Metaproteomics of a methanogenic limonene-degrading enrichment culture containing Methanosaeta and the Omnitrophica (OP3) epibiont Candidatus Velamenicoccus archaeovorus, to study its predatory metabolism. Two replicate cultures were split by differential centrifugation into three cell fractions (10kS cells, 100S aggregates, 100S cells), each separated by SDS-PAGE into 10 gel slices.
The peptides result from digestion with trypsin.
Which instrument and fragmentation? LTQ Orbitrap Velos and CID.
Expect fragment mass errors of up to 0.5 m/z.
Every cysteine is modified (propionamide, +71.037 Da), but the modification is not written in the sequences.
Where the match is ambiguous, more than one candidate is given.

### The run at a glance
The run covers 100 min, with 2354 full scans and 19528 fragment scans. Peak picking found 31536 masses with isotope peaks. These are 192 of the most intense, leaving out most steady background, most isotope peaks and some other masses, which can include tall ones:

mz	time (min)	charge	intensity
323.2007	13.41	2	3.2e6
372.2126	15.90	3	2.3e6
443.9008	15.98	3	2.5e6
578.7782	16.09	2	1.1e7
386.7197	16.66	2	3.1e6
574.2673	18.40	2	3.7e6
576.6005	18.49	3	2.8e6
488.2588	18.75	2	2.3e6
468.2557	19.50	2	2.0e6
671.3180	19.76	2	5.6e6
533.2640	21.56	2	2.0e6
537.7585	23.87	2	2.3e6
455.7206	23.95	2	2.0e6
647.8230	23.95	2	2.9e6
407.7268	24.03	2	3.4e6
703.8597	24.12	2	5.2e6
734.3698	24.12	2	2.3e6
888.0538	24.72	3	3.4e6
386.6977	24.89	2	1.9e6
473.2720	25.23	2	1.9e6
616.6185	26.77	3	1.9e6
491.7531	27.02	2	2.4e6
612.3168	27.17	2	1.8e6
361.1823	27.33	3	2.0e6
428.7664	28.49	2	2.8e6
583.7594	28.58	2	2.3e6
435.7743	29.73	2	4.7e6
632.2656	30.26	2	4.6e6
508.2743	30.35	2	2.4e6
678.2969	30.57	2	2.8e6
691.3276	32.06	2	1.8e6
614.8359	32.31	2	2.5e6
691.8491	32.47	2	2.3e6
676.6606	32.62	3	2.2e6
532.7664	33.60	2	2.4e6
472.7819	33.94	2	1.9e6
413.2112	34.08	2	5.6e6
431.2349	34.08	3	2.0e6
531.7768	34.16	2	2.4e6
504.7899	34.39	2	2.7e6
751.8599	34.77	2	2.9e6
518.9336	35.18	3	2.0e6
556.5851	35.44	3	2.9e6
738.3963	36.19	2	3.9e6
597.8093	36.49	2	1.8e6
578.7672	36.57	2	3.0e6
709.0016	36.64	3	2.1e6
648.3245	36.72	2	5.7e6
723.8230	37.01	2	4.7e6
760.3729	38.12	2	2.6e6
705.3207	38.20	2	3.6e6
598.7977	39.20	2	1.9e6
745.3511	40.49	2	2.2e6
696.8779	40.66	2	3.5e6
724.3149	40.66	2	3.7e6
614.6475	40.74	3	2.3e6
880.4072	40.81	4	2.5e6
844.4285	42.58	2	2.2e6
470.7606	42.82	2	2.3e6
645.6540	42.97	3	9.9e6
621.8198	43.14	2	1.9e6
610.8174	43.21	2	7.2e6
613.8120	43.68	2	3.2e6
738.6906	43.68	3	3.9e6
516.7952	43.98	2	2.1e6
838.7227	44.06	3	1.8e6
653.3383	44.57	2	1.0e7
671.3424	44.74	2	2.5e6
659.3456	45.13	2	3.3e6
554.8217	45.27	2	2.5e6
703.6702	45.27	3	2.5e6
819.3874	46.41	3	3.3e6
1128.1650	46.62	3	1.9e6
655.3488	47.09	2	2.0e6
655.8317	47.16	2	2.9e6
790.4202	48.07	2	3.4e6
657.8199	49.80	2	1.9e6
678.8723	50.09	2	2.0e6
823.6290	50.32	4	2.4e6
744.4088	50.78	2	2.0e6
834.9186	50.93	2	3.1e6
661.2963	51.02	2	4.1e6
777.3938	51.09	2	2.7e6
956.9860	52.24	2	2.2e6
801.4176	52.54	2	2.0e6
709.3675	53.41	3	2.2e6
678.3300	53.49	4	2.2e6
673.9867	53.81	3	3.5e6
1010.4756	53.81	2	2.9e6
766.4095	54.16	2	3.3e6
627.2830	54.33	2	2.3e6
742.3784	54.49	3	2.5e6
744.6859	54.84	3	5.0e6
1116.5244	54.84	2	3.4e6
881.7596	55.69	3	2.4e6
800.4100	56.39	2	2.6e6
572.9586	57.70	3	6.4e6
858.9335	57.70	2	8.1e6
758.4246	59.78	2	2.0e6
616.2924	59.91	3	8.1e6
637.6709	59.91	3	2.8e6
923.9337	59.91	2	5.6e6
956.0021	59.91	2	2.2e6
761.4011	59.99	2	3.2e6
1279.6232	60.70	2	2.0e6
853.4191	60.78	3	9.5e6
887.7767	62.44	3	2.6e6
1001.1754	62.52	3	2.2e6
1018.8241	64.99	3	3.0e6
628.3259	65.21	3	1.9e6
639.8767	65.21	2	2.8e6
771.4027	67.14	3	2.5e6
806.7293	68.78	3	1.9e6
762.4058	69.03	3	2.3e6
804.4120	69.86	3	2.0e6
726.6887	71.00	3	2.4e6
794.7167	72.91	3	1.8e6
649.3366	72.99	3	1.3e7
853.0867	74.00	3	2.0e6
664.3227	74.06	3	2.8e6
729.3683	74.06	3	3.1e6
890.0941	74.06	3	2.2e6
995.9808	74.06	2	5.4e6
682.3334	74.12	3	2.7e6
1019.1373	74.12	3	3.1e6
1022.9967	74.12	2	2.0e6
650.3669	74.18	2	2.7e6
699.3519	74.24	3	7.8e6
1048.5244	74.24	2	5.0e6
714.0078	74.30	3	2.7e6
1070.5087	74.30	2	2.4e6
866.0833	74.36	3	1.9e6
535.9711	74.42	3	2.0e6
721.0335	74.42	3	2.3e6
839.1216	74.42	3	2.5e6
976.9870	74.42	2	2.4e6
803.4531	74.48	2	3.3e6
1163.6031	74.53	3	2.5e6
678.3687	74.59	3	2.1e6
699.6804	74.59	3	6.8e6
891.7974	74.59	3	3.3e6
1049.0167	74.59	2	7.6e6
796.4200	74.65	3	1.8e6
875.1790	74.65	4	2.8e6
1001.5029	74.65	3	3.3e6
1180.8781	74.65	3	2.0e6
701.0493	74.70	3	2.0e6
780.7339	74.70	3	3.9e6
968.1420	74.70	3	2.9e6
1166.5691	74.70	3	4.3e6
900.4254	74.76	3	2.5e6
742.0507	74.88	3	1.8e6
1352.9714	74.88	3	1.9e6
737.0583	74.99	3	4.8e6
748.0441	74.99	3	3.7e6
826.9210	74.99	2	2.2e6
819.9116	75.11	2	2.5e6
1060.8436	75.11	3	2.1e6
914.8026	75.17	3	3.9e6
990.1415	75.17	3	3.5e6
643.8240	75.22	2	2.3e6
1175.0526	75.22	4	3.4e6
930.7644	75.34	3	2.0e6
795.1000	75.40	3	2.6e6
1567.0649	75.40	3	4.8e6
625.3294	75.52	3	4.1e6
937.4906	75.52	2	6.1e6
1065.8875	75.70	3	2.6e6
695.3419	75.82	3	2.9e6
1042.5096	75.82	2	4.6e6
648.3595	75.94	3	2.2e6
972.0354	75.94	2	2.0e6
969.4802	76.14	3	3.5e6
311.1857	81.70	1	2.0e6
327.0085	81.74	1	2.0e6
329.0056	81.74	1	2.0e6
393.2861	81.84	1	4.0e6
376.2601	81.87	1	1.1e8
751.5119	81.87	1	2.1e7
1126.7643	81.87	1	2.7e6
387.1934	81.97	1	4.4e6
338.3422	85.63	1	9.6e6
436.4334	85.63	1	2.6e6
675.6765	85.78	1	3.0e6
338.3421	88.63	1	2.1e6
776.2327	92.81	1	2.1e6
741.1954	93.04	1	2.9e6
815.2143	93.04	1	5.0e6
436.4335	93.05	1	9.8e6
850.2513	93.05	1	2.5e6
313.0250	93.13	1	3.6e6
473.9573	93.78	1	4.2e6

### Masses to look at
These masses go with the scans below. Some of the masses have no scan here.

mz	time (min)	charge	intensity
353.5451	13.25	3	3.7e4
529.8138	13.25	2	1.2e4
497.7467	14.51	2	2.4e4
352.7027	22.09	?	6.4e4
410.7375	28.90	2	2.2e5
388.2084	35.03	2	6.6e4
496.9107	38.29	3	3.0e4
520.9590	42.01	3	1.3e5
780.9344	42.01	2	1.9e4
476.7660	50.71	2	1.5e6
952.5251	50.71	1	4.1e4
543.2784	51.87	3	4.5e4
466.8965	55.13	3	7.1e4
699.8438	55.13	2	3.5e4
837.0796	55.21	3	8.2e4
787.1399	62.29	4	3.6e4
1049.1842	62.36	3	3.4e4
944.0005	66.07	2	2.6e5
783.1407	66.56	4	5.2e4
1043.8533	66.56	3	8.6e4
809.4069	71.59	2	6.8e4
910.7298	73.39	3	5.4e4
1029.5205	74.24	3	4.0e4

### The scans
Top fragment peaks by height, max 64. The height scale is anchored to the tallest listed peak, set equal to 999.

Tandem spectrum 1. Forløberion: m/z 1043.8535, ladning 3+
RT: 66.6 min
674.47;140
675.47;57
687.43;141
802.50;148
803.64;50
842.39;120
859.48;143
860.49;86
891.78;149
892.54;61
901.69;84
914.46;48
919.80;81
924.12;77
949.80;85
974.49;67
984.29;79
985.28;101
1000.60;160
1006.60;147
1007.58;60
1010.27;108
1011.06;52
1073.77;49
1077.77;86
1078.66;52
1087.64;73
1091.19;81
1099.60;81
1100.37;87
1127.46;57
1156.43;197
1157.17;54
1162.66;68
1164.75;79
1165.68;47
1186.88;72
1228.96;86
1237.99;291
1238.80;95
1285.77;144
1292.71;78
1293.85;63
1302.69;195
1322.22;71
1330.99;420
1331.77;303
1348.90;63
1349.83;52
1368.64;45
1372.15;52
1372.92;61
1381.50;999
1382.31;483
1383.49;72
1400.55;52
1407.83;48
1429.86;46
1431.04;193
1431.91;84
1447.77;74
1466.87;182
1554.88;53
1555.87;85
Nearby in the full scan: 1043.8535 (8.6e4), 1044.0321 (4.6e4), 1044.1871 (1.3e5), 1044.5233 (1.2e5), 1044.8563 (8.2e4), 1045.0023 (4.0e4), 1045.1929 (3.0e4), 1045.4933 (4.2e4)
Putative peptide: TPAVTGEYLETADVKFDQSAFGQPIVSMK
Confidence: very strong, 99%
Assignments:
  1381.50 y25++
  1330.99 y24++
  1237.99 y22++
  1156.43 y21++
  1431.04 y26++
  891.78 y16++
  802.50 y7
  1006.60 y9
  859.48 y8
  674.47 y6
  842.39 y15++ or y8-NH3
  1010.27 y28+++
  860.49 y8 isotope
  1228.96 b23++ or y22-H2O++
  1077.77 y10
  919.80 b17++
  1099.60 y20++
  1292.71 y12
  1447.77 b14
  1162.66 b11
  974.49 b18-H2O++
  1293.85 y12 isotope
  1007.58 y9 isotope
  675.47 y6 isotope
  1554.88 y14
  1078.66 y10 isotope
  803.64 y7 isotope
  914.46 b9-H2O
  1407.83 y13

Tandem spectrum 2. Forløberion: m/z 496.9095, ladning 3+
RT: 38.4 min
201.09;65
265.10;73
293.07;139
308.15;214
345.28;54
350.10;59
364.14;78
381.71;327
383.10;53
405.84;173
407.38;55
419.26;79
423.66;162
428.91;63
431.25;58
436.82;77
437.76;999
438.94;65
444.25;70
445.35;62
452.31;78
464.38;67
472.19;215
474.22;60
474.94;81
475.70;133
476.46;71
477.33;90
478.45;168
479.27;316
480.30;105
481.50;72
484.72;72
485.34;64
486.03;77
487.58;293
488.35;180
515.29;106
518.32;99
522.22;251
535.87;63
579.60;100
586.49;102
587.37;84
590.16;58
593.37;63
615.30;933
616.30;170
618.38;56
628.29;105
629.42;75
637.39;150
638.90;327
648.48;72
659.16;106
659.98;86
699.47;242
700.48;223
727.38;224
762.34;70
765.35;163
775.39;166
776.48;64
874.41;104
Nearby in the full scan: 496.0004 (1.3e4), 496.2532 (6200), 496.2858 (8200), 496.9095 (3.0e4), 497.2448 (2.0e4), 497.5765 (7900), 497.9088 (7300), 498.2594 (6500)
Putative peptide: YHLDVVM[+15.9949]PVDER
Confidence: very strong, 99%
Assignments:
  437.76 b7++
  615.30 y5
  381.71 y6++
  727.38 b6
  308.15 y5++
  616.30 y5 isotope
  628.29 b5
  874.41 b7
  518.32 y4
  477.33 b8-H2O++
  419.26 y3
  364.14 b6++
  762.34 y6
  535.87 b9++
  593.37 b10++
  431.25 y7++

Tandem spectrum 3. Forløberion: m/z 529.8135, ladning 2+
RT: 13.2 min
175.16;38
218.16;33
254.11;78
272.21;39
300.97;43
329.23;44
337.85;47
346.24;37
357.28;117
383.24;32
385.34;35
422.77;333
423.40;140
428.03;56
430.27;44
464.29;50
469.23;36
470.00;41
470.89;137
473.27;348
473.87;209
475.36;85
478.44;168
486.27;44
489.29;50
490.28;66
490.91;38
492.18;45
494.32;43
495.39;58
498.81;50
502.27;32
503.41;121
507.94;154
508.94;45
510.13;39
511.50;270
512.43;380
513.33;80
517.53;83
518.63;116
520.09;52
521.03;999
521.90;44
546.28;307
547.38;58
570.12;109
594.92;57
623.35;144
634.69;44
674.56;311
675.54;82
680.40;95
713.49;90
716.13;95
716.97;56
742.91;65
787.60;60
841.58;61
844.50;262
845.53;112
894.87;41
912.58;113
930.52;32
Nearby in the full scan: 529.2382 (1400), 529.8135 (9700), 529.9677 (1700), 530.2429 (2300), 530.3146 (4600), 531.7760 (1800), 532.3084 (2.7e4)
Putative peptide: LTGLKAEQAK
Confidence: very strong, 99%
Assignments:
  521.03 prec-H2O++
  473.27 y9++
  422.77 y8++
  674.56 y6
  546.28 y5
  844.50 y8
  357.28 a4
  912.58 b9
  845.53 y8 isotope
  713.49 b7
  475.36 y4
  675.54 y6 isotope
  254.11 b3-H2O
  841.58 b8
  787.60 y7
  495.39 b5-H2O
  547.38 y5 isotope
  337.85 y6++
  272.21 b3
  346.24 y3
  385.34 b4
  218.16 y2

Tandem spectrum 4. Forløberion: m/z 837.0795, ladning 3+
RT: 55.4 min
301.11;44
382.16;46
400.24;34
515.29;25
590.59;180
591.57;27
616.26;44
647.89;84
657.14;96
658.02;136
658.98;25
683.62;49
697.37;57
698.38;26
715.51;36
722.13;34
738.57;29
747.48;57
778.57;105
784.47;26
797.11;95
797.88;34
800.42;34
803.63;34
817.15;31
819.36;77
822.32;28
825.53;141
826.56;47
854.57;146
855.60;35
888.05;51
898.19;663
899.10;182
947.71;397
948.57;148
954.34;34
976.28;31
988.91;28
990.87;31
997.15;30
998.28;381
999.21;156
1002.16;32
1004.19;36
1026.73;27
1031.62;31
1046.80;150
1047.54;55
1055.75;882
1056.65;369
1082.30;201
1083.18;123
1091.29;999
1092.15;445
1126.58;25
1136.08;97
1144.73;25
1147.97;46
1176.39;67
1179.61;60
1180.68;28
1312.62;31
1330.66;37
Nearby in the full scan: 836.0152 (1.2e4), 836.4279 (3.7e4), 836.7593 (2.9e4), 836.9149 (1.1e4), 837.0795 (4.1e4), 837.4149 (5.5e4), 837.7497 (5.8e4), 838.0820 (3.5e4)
Putative peptide: TGGLADTVSDVQADPQKGSGFVFGR
Confidence: very strong, 99%
Assignments:
  1091.29 y21++
  1055.75 y20++
  898.19 y17++
  947.71 y18++
  998.28 y19++
  1082.30 y21-H2O++ or y10
  590.59 y11++
  1046.80 y20-H2O++
  854.57 y16++
  778.57 b16++
  657.14 b14-H2O++
  797.11 y15++
  647.89 y12++
  1179.61 y11
  697.37 b8-H2O
  747.48 y14++
  683.62 y13++
  382.16 b5-H2O
  616.26 b7
  1330.66 b14
  715.51 b8
  400.24 b5
  1312.62 b14-H2O
  1180.68 y11 isotope
  698.38 b8-H2O isotope
  515.29 b6
  1144.73 b12
  1126.58 b12-H2O

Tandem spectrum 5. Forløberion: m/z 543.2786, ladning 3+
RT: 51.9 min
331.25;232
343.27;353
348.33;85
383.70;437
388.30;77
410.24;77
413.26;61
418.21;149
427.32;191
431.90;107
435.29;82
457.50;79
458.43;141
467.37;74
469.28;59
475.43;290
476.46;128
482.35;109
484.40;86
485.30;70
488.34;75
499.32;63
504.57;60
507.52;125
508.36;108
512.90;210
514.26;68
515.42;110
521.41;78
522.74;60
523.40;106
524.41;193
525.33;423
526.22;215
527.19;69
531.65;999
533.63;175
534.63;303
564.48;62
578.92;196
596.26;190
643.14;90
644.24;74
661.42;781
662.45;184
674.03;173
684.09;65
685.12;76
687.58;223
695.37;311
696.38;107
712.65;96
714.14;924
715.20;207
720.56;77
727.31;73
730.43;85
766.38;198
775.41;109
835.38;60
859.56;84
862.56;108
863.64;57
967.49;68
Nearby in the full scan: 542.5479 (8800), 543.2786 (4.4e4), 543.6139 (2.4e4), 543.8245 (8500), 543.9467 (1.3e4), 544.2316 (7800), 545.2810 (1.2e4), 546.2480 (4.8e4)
Putative peptide: HVPFDVASNPEFLR
Confidence: very strong, 99%
Assignments:
  661.42 y5
  383.70 b7++
  695.37 b6
  475.43 b9-H2O++
  331.25 y5++
  766.38 b7
  427.32 b8++
  596.26 b5
  662.45 y5 isotope
  418.21 y3-NH3 or b8-H2O++
  775.41 y6
  862.56 y7
  431.90 y7++
  484.40 b9++
  348.33 b6++
  435.29 y3
  388.30 y6++
  467.37 y8++
  727.31 b13++
  967.49 b9
  564.48 y4
  835.38 b8-H2O
  863.64 y7 isotope

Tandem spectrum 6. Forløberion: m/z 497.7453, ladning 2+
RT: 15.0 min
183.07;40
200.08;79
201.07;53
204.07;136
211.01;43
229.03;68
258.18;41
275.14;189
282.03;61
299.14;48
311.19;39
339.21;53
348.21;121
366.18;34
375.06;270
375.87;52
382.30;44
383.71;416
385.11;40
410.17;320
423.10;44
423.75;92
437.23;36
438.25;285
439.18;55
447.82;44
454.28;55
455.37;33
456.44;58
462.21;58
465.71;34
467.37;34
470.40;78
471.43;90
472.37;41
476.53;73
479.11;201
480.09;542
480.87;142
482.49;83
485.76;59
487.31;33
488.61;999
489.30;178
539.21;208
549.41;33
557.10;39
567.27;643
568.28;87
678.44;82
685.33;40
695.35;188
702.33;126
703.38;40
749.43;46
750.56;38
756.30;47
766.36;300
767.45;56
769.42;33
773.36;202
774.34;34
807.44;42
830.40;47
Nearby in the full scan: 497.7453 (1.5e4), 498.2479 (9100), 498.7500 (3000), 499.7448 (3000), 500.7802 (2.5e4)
Putative peptide: EVAQEYAGK
Confidence: very strong, 99%
Assignments:
  488.61 prec-H2O++
  567.27 y5
  383.71 y7++
  410.17 b4-H2O
  766.36 y7
  438.25 y4
  539.21 b5-H2O
  773.36 b7-H2O
  275.14 y3
  695.35 y6
  204.07 y2
  702.33 b6-H2O
  348.21 y6++
  568.28 y5 isotope
  229.03 b2
  767.45 y7 isotope
  439.18 y4 isotope
  830.40 b8-H2O
  749.43 y7-NH3
  211.01 b2-H2O
  258.18 y3-NH3

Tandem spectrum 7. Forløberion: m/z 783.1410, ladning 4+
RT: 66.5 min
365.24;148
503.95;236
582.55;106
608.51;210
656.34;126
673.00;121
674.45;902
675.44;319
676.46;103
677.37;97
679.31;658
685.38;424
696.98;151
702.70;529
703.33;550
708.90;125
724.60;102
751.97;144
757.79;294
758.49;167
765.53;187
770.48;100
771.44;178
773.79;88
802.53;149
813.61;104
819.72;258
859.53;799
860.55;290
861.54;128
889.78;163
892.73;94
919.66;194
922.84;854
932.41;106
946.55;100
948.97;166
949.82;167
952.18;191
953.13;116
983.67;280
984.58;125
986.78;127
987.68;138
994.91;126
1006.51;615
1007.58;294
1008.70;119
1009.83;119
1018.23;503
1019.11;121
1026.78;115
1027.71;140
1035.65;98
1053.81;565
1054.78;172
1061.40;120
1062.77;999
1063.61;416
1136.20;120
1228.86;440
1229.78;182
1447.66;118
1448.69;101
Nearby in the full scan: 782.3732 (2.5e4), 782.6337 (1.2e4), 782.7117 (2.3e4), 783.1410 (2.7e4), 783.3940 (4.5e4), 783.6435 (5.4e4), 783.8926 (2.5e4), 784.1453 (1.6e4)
The same neutral mass as scan 1, in a different charge state and at about the same time. Recurring here: that scan's b14, b17++, y6, y7, y8 and y9.
Putative peptide: TPAVTGEYLETADVKFDQSAFGQPIVSMK
Confidence: very strong, 99%
Assignments:
  1062.77 b20++
  674.45 y6
  859.53 y8
  1006.51 y9
  1053.81 b20-H2O++
  1018.23 b19-H2O++
  1228.86 b23++
  675.44 y6 isotope
  1007.58 y9 isotope
  860.55 y8 isotope
  983.67 b18++
  503.95 y9++
  919.66 b17++
  771.44 y21+++
  948.97 y17++
  802.53 y7
  365.24 y3
  656.34 b7
  1061.40 b10
  1136.20 b21++
  1447.66 b14
  932.41 b9
  724.60 b14++
  1448.69 b14 isotope

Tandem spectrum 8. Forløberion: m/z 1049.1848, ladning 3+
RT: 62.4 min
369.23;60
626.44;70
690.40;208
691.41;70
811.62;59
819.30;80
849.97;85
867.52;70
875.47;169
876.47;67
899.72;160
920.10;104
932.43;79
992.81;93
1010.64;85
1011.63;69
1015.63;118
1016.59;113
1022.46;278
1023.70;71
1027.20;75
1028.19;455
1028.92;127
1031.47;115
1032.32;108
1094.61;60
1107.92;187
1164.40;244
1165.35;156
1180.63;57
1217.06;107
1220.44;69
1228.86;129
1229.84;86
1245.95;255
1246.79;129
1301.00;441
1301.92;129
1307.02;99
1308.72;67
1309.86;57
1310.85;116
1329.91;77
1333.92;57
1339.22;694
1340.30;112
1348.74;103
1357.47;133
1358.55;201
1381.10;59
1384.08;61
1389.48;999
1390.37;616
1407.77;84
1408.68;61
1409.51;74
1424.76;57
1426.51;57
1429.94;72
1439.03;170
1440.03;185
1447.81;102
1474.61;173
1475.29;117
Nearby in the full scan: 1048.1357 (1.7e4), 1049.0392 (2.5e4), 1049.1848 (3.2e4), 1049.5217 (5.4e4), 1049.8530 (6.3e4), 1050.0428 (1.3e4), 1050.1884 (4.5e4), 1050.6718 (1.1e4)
Relative to scan 1, the neutral mass is about 15.99 Da heavier. The peaks in common include scan 1's b14. Moved by the same mass, divided by the ion's charge: that scan's y6 to 690.40, y8 to 875.47, y9 to 1022.46, y12 to 1308.72, y16++ to 899.72.
Putative peptide: TPAVTGEYLETADVKFDQSAFGQPIVSM[+15.9949]K
Confidence: very strong, 99%
Assignments:
  1389.48 y25++
  1022.46 y9
  1245.95 y22++
  1164.40 y21++ or b22++
  690.40 y6
  1107.92 y20++
  1474.61 y27++
  1439.03 y26++
  875.47 y8
  899.72 y16++
  1228.86 b23++
  1015.63 y28+++
  1348.74 b13
  1447.81 b14
  992.81 y18++
  849.97 y15++
  819.30 b8
  932.43 b9
  1027.20 b19++
  691.41 y6 isotope
  1308.72 y12
  876.47 y8 isotope
  369.23 b4
  1309.86 y12 isotope
  1180.63 y11
  1333.92 b25++

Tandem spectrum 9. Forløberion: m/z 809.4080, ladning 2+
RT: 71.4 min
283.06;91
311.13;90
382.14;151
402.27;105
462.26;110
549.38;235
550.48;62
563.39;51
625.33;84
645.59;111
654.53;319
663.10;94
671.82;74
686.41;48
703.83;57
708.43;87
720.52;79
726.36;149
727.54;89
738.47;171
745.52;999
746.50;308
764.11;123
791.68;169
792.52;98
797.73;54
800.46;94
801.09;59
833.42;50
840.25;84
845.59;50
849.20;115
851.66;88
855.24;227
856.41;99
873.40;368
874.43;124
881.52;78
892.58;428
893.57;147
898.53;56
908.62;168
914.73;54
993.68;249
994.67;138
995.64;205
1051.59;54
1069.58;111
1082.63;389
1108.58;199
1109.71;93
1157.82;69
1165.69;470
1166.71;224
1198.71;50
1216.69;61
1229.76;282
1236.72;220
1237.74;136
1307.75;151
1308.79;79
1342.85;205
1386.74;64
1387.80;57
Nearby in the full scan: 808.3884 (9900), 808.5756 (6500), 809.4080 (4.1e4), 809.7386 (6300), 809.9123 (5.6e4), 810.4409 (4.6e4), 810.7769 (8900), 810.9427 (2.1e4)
Putative peptide: YFAAGDTFPVFGLGR
Confidence: very strong, 99%
Assignments:
  745.52 y7
  1165.69 y11
  892.58 y8
  873.40 b8
  654.53 y13++
  746.50 y7 isotope
  993.68 y9
  549.38 y5
  1166.71 y11 isotope
  1236.72 y12
  1108.58 y10
  382.14 b3
  1307.75 y13
  726.36 b7
  893.57 y8 isotope
  994.67 y9 isotope
  1237.74 y12 isotope
  874.43 b8 isotope
  1069.58 b10
  645.59 y13-H2O++
  402.27 y4
  800.46 prec-H2O++
  1109.71 y10 isotope
  283.06 a2
  311.13 b2
  727.54 b7 isotope
  708.43 b7-H2O
  625.33 b6
  1308.79 y13 isotope
  1386.74 b13
  550.48 y5 isotope
  1216.69 b11
  1387.80 b13 isotope
  1051.59 b10-H2O
  1198.71 b11-H2O

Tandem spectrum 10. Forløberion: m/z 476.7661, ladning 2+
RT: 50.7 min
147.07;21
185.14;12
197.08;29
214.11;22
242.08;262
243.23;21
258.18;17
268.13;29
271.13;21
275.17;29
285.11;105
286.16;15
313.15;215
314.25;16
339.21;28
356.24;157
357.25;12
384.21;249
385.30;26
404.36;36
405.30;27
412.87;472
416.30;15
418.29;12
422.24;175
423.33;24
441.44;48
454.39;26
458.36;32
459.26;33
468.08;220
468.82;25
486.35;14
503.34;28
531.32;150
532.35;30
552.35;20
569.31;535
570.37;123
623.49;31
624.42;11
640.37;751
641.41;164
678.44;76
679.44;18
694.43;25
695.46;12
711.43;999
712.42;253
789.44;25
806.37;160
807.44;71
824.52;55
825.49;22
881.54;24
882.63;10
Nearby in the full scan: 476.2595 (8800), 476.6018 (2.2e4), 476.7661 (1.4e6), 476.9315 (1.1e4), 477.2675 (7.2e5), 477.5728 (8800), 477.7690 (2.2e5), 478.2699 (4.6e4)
Putative peptide: IAGSMAFKK
Confidence: strong, 90%
Assignments:
  711.43 y6
  242.08 b3
  712.42 y6 isotope
  468.08 prec-H2O++
  313.15 y5++
  422.24 y3
  806.37 b8
  356.24 y6++
  531.32 b6
  678.44 b7
  807.44 b8 isotope
  404.36 y3-H2O
  532.35 b6 isotope
  275.17 y2
  503.34 a6
  694.43 y6-NH3
  789.44 b8-NH3
  423.33 y3 isotope
  214.11 a3
  147.07 y1
  679.44 b7 isotope
  695.46 y6-NH3 isotope

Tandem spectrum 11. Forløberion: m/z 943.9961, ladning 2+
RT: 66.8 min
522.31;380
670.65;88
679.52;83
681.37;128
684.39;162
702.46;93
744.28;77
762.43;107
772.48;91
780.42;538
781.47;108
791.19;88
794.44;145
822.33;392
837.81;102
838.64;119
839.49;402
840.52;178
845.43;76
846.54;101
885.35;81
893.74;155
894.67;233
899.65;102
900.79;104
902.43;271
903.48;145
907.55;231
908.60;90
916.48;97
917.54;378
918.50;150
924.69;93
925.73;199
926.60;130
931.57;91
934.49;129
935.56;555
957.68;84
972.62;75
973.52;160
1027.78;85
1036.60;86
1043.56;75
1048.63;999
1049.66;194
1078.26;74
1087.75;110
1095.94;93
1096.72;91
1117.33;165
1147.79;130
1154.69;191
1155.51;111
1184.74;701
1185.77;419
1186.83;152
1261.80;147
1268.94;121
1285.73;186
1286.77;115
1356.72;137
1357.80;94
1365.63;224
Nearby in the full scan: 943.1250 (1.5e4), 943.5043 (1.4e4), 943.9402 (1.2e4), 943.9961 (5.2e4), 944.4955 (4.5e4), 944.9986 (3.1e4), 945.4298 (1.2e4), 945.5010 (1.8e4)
Putative peptide: unidentified

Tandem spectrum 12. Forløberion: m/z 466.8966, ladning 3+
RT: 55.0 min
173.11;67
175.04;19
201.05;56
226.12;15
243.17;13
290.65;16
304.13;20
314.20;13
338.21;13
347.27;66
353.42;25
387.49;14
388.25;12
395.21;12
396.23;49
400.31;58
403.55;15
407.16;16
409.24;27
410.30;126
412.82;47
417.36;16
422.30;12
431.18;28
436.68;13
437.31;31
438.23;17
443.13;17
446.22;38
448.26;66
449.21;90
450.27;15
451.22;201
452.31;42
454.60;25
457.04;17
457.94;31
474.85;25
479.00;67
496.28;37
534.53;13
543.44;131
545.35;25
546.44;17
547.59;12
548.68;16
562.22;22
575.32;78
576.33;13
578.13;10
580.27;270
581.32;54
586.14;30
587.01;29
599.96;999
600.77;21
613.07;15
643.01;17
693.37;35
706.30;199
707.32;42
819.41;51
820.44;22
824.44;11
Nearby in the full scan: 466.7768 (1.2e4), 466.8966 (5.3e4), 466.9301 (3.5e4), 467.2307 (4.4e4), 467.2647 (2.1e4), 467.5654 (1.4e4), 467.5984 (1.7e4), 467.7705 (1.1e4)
Putative peptide: KSMVEMLEFER
Confidence: very strong, 99%
Assignments:
  580.27 y4
  451.22 y3
  706.30 b6
  410.30 b7++
  575.32 b5
  581.32 y4 isotope
  819.41 b7
  412.82 y6++
  452.31 y3 isotope
  707.32 b6 isotope
  446.22 b4
  693.37 y5
  474.85 b8++
  562.22 y4-H2O
  820.44 b7 isotope
  304.13 y2
  576.33 b5 isotope

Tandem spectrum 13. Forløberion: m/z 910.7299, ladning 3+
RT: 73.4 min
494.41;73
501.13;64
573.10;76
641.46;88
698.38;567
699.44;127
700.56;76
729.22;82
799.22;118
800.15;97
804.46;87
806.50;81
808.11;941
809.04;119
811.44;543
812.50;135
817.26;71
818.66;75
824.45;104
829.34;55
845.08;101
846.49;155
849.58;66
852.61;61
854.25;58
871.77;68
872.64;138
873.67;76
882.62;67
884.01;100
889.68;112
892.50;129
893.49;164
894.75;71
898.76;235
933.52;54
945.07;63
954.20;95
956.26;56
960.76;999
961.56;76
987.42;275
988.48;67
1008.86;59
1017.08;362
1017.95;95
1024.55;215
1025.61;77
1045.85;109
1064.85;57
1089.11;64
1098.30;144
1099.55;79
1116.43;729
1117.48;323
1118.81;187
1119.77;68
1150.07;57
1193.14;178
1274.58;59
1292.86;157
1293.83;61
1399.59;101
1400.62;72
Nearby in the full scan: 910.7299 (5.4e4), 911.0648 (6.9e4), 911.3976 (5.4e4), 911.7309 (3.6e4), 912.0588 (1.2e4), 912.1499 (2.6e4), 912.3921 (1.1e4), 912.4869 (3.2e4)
Putative peptide: VM[+15.9949]ADDFEYEPWGSYNVIGFM[+15.9949]AEK
Confidence: strong, 90%
Assignments:
  960.76 b16++
  808.11 y14++
  1116.43 b9
  698.38 y6
  811.44 y7
  1017.08 b17++
  1117.48 b9 isotope
  987.42 b8
  1024.55 y9
  893.49 y8-NH3
  1292.86 b22++
  872.64 y15++
  812.50 y7 isotope
  892.50 y8-H2O
  699.44 y6 isotope
  1045.85 b18++
  824.45 b7
  1399.59 b11
  845.08 b14-H2O++
  954.20 y16++
  641.46 y5
  729.22 b12++
  1025.61 y9 isotope
  1400.62 b11 isotope
  988.48 b8 isotope
  945.07 y16-H2O++
  1274.58 y11

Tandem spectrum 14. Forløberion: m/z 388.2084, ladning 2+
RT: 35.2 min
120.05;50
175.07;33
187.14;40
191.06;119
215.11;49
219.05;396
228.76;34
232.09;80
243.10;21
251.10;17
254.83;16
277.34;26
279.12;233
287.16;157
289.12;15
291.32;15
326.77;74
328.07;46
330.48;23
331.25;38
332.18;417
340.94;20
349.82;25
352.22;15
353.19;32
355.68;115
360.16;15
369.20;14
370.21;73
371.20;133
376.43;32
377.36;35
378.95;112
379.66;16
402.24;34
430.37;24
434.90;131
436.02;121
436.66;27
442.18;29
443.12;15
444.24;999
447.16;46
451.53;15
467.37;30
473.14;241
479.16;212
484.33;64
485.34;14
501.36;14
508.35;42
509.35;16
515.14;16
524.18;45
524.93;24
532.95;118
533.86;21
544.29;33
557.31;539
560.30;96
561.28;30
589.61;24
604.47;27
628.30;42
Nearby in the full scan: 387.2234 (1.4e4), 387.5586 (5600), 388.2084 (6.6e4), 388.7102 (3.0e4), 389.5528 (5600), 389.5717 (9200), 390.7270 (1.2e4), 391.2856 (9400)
Putative peptide: FALPDGR
Confidence: strong, 90%
Assignments:
  444.24 y4
  557.31 y5
  332.18 b3
  219.05 b2
  279.12 y5++
  191.06 a2
  232.09 y2
  215.11 y2-NH3
  628.30 y6
  175.07 y1
  544.29 b5

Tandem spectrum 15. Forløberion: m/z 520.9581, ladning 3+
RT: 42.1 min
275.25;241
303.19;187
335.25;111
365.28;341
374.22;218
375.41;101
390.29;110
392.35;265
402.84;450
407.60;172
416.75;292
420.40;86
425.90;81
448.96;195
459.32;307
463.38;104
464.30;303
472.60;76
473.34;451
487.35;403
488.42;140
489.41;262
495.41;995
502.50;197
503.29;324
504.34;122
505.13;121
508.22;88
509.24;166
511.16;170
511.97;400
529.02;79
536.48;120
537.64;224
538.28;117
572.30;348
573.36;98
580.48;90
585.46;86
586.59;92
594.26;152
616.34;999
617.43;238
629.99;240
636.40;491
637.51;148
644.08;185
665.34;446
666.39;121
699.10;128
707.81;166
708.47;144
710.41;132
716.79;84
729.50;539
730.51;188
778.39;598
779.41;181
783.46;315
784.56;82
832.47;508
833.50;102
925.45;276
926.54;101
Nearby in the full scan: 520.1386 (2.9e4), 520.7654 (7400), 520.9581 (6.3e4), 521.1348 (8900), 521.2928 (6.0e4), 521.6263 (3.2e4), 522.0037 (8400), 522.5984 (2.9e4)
Putative peptide: IKGEGSPYLEIAGVK
Confidence: very strong, 99%
Assignments:
  616.34 y6
  495.41 y9++
  729.50 y7
  832.47 b8
  473.34 b9++
  487.35 y5
  572.30 b6
  365.28 y7++
  464.30 b9-H2O++
  416.75 b8++
  629.99 b12++
  617.43 y6 isotope
  374.22 y4
  730.51 y7 isotope
  303.19 y3
  707.81 b14++
  594.26 b11++
  488.42 y5 isotope
  699.10 b14-H2O++
  335.25 b7++
  833.50 b8 isotope
  573.36 b6 isotope
  585.46 b11-H2O++
  529.02 b10-H2O++

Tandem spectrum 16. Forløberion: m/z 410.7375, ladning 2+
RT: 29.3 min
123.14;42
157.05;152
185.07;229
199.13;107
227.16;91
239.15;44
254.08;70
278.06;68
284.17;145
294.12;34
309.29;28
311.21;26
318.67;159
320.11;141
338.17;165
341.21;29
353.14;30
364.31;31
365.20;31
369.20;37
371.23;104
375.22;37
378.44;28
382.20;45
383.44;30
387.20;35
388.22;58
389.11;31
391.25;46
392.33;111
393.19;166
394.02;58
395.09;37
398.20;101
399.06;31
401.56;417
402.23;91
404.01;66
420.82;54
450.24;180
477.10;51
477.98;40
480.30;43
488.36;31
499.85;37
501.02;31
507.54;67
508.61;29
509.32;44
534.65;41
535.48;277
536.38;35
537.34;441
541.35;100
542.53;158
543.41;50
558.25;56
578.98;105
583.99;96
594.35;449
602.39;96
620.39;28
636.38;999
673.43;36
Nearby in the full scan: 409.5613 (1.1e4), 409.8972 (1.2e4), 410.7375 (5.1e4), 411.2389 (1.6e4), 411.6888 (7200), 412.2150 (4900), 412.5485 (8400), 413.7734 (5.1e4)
Putative peptide: AIVSGFAR
Confidence: strong, 90%
Assignments:
  636.38 y6
  537.34 y5
  401.56 prec-H2O++
  185.07 b2
  450.24 y4
  393.19 y3
  318.67 y6++
  157.05 a2 or y1-H2O
  284.17 b3
  371.23 b4
  394.02 y3 isotope
  353.14 b4-H2O

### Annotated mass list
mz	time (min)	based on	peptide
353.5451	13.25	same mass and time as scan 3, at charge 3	LTGLKAEQAK
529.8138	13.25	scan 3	LTGLKAEQAK
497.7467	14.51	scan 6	EVAQEYAGK
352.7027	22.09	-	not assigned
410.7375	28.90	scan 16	AIVSGFAR
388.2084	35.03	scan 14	FALPDGR
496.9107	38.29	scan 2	YHLDVVM[+15.9949]PVDER
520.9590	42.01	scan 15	IKGEGSPYLEIAGVK
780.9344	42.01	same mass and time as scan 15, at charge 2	IKGEGSPYLEIAGVK
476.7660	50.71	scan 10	IAGSMAFKK
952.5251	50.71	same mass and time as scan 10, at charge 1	IAGSMAFKK
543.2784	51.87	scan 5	HVPFDVASNPEFLR
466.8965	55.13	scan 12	KSMVEMLEFER
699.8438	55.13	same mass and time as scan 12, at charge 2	KSMVEMLEFER
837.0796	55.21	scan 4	TGGLADTVSDVQADPQKGSGFVFGR
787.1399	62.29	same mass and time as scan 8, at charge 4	TPAVTGEYLETADVKFDQSAFGQPIVSM[+15.9949]K
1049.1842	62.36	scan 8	TPAVTGEYLETADVKFDQSAFGQPIVSM[+15.9949]K
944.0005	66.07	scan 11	not assigned
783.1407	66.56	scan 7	TPAVTGEYLETADVKFDQSAFGQPIVSMK
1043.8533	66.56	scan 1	TPAVTGEYLETADVKFDQSAFGQPIVSMK
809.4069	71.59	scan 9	YFAAGDTFPVFGLGR
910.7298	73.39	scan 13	VM[+15.9949]ADDFEYEPWGSYNVIGFM[+15.9949]AEK
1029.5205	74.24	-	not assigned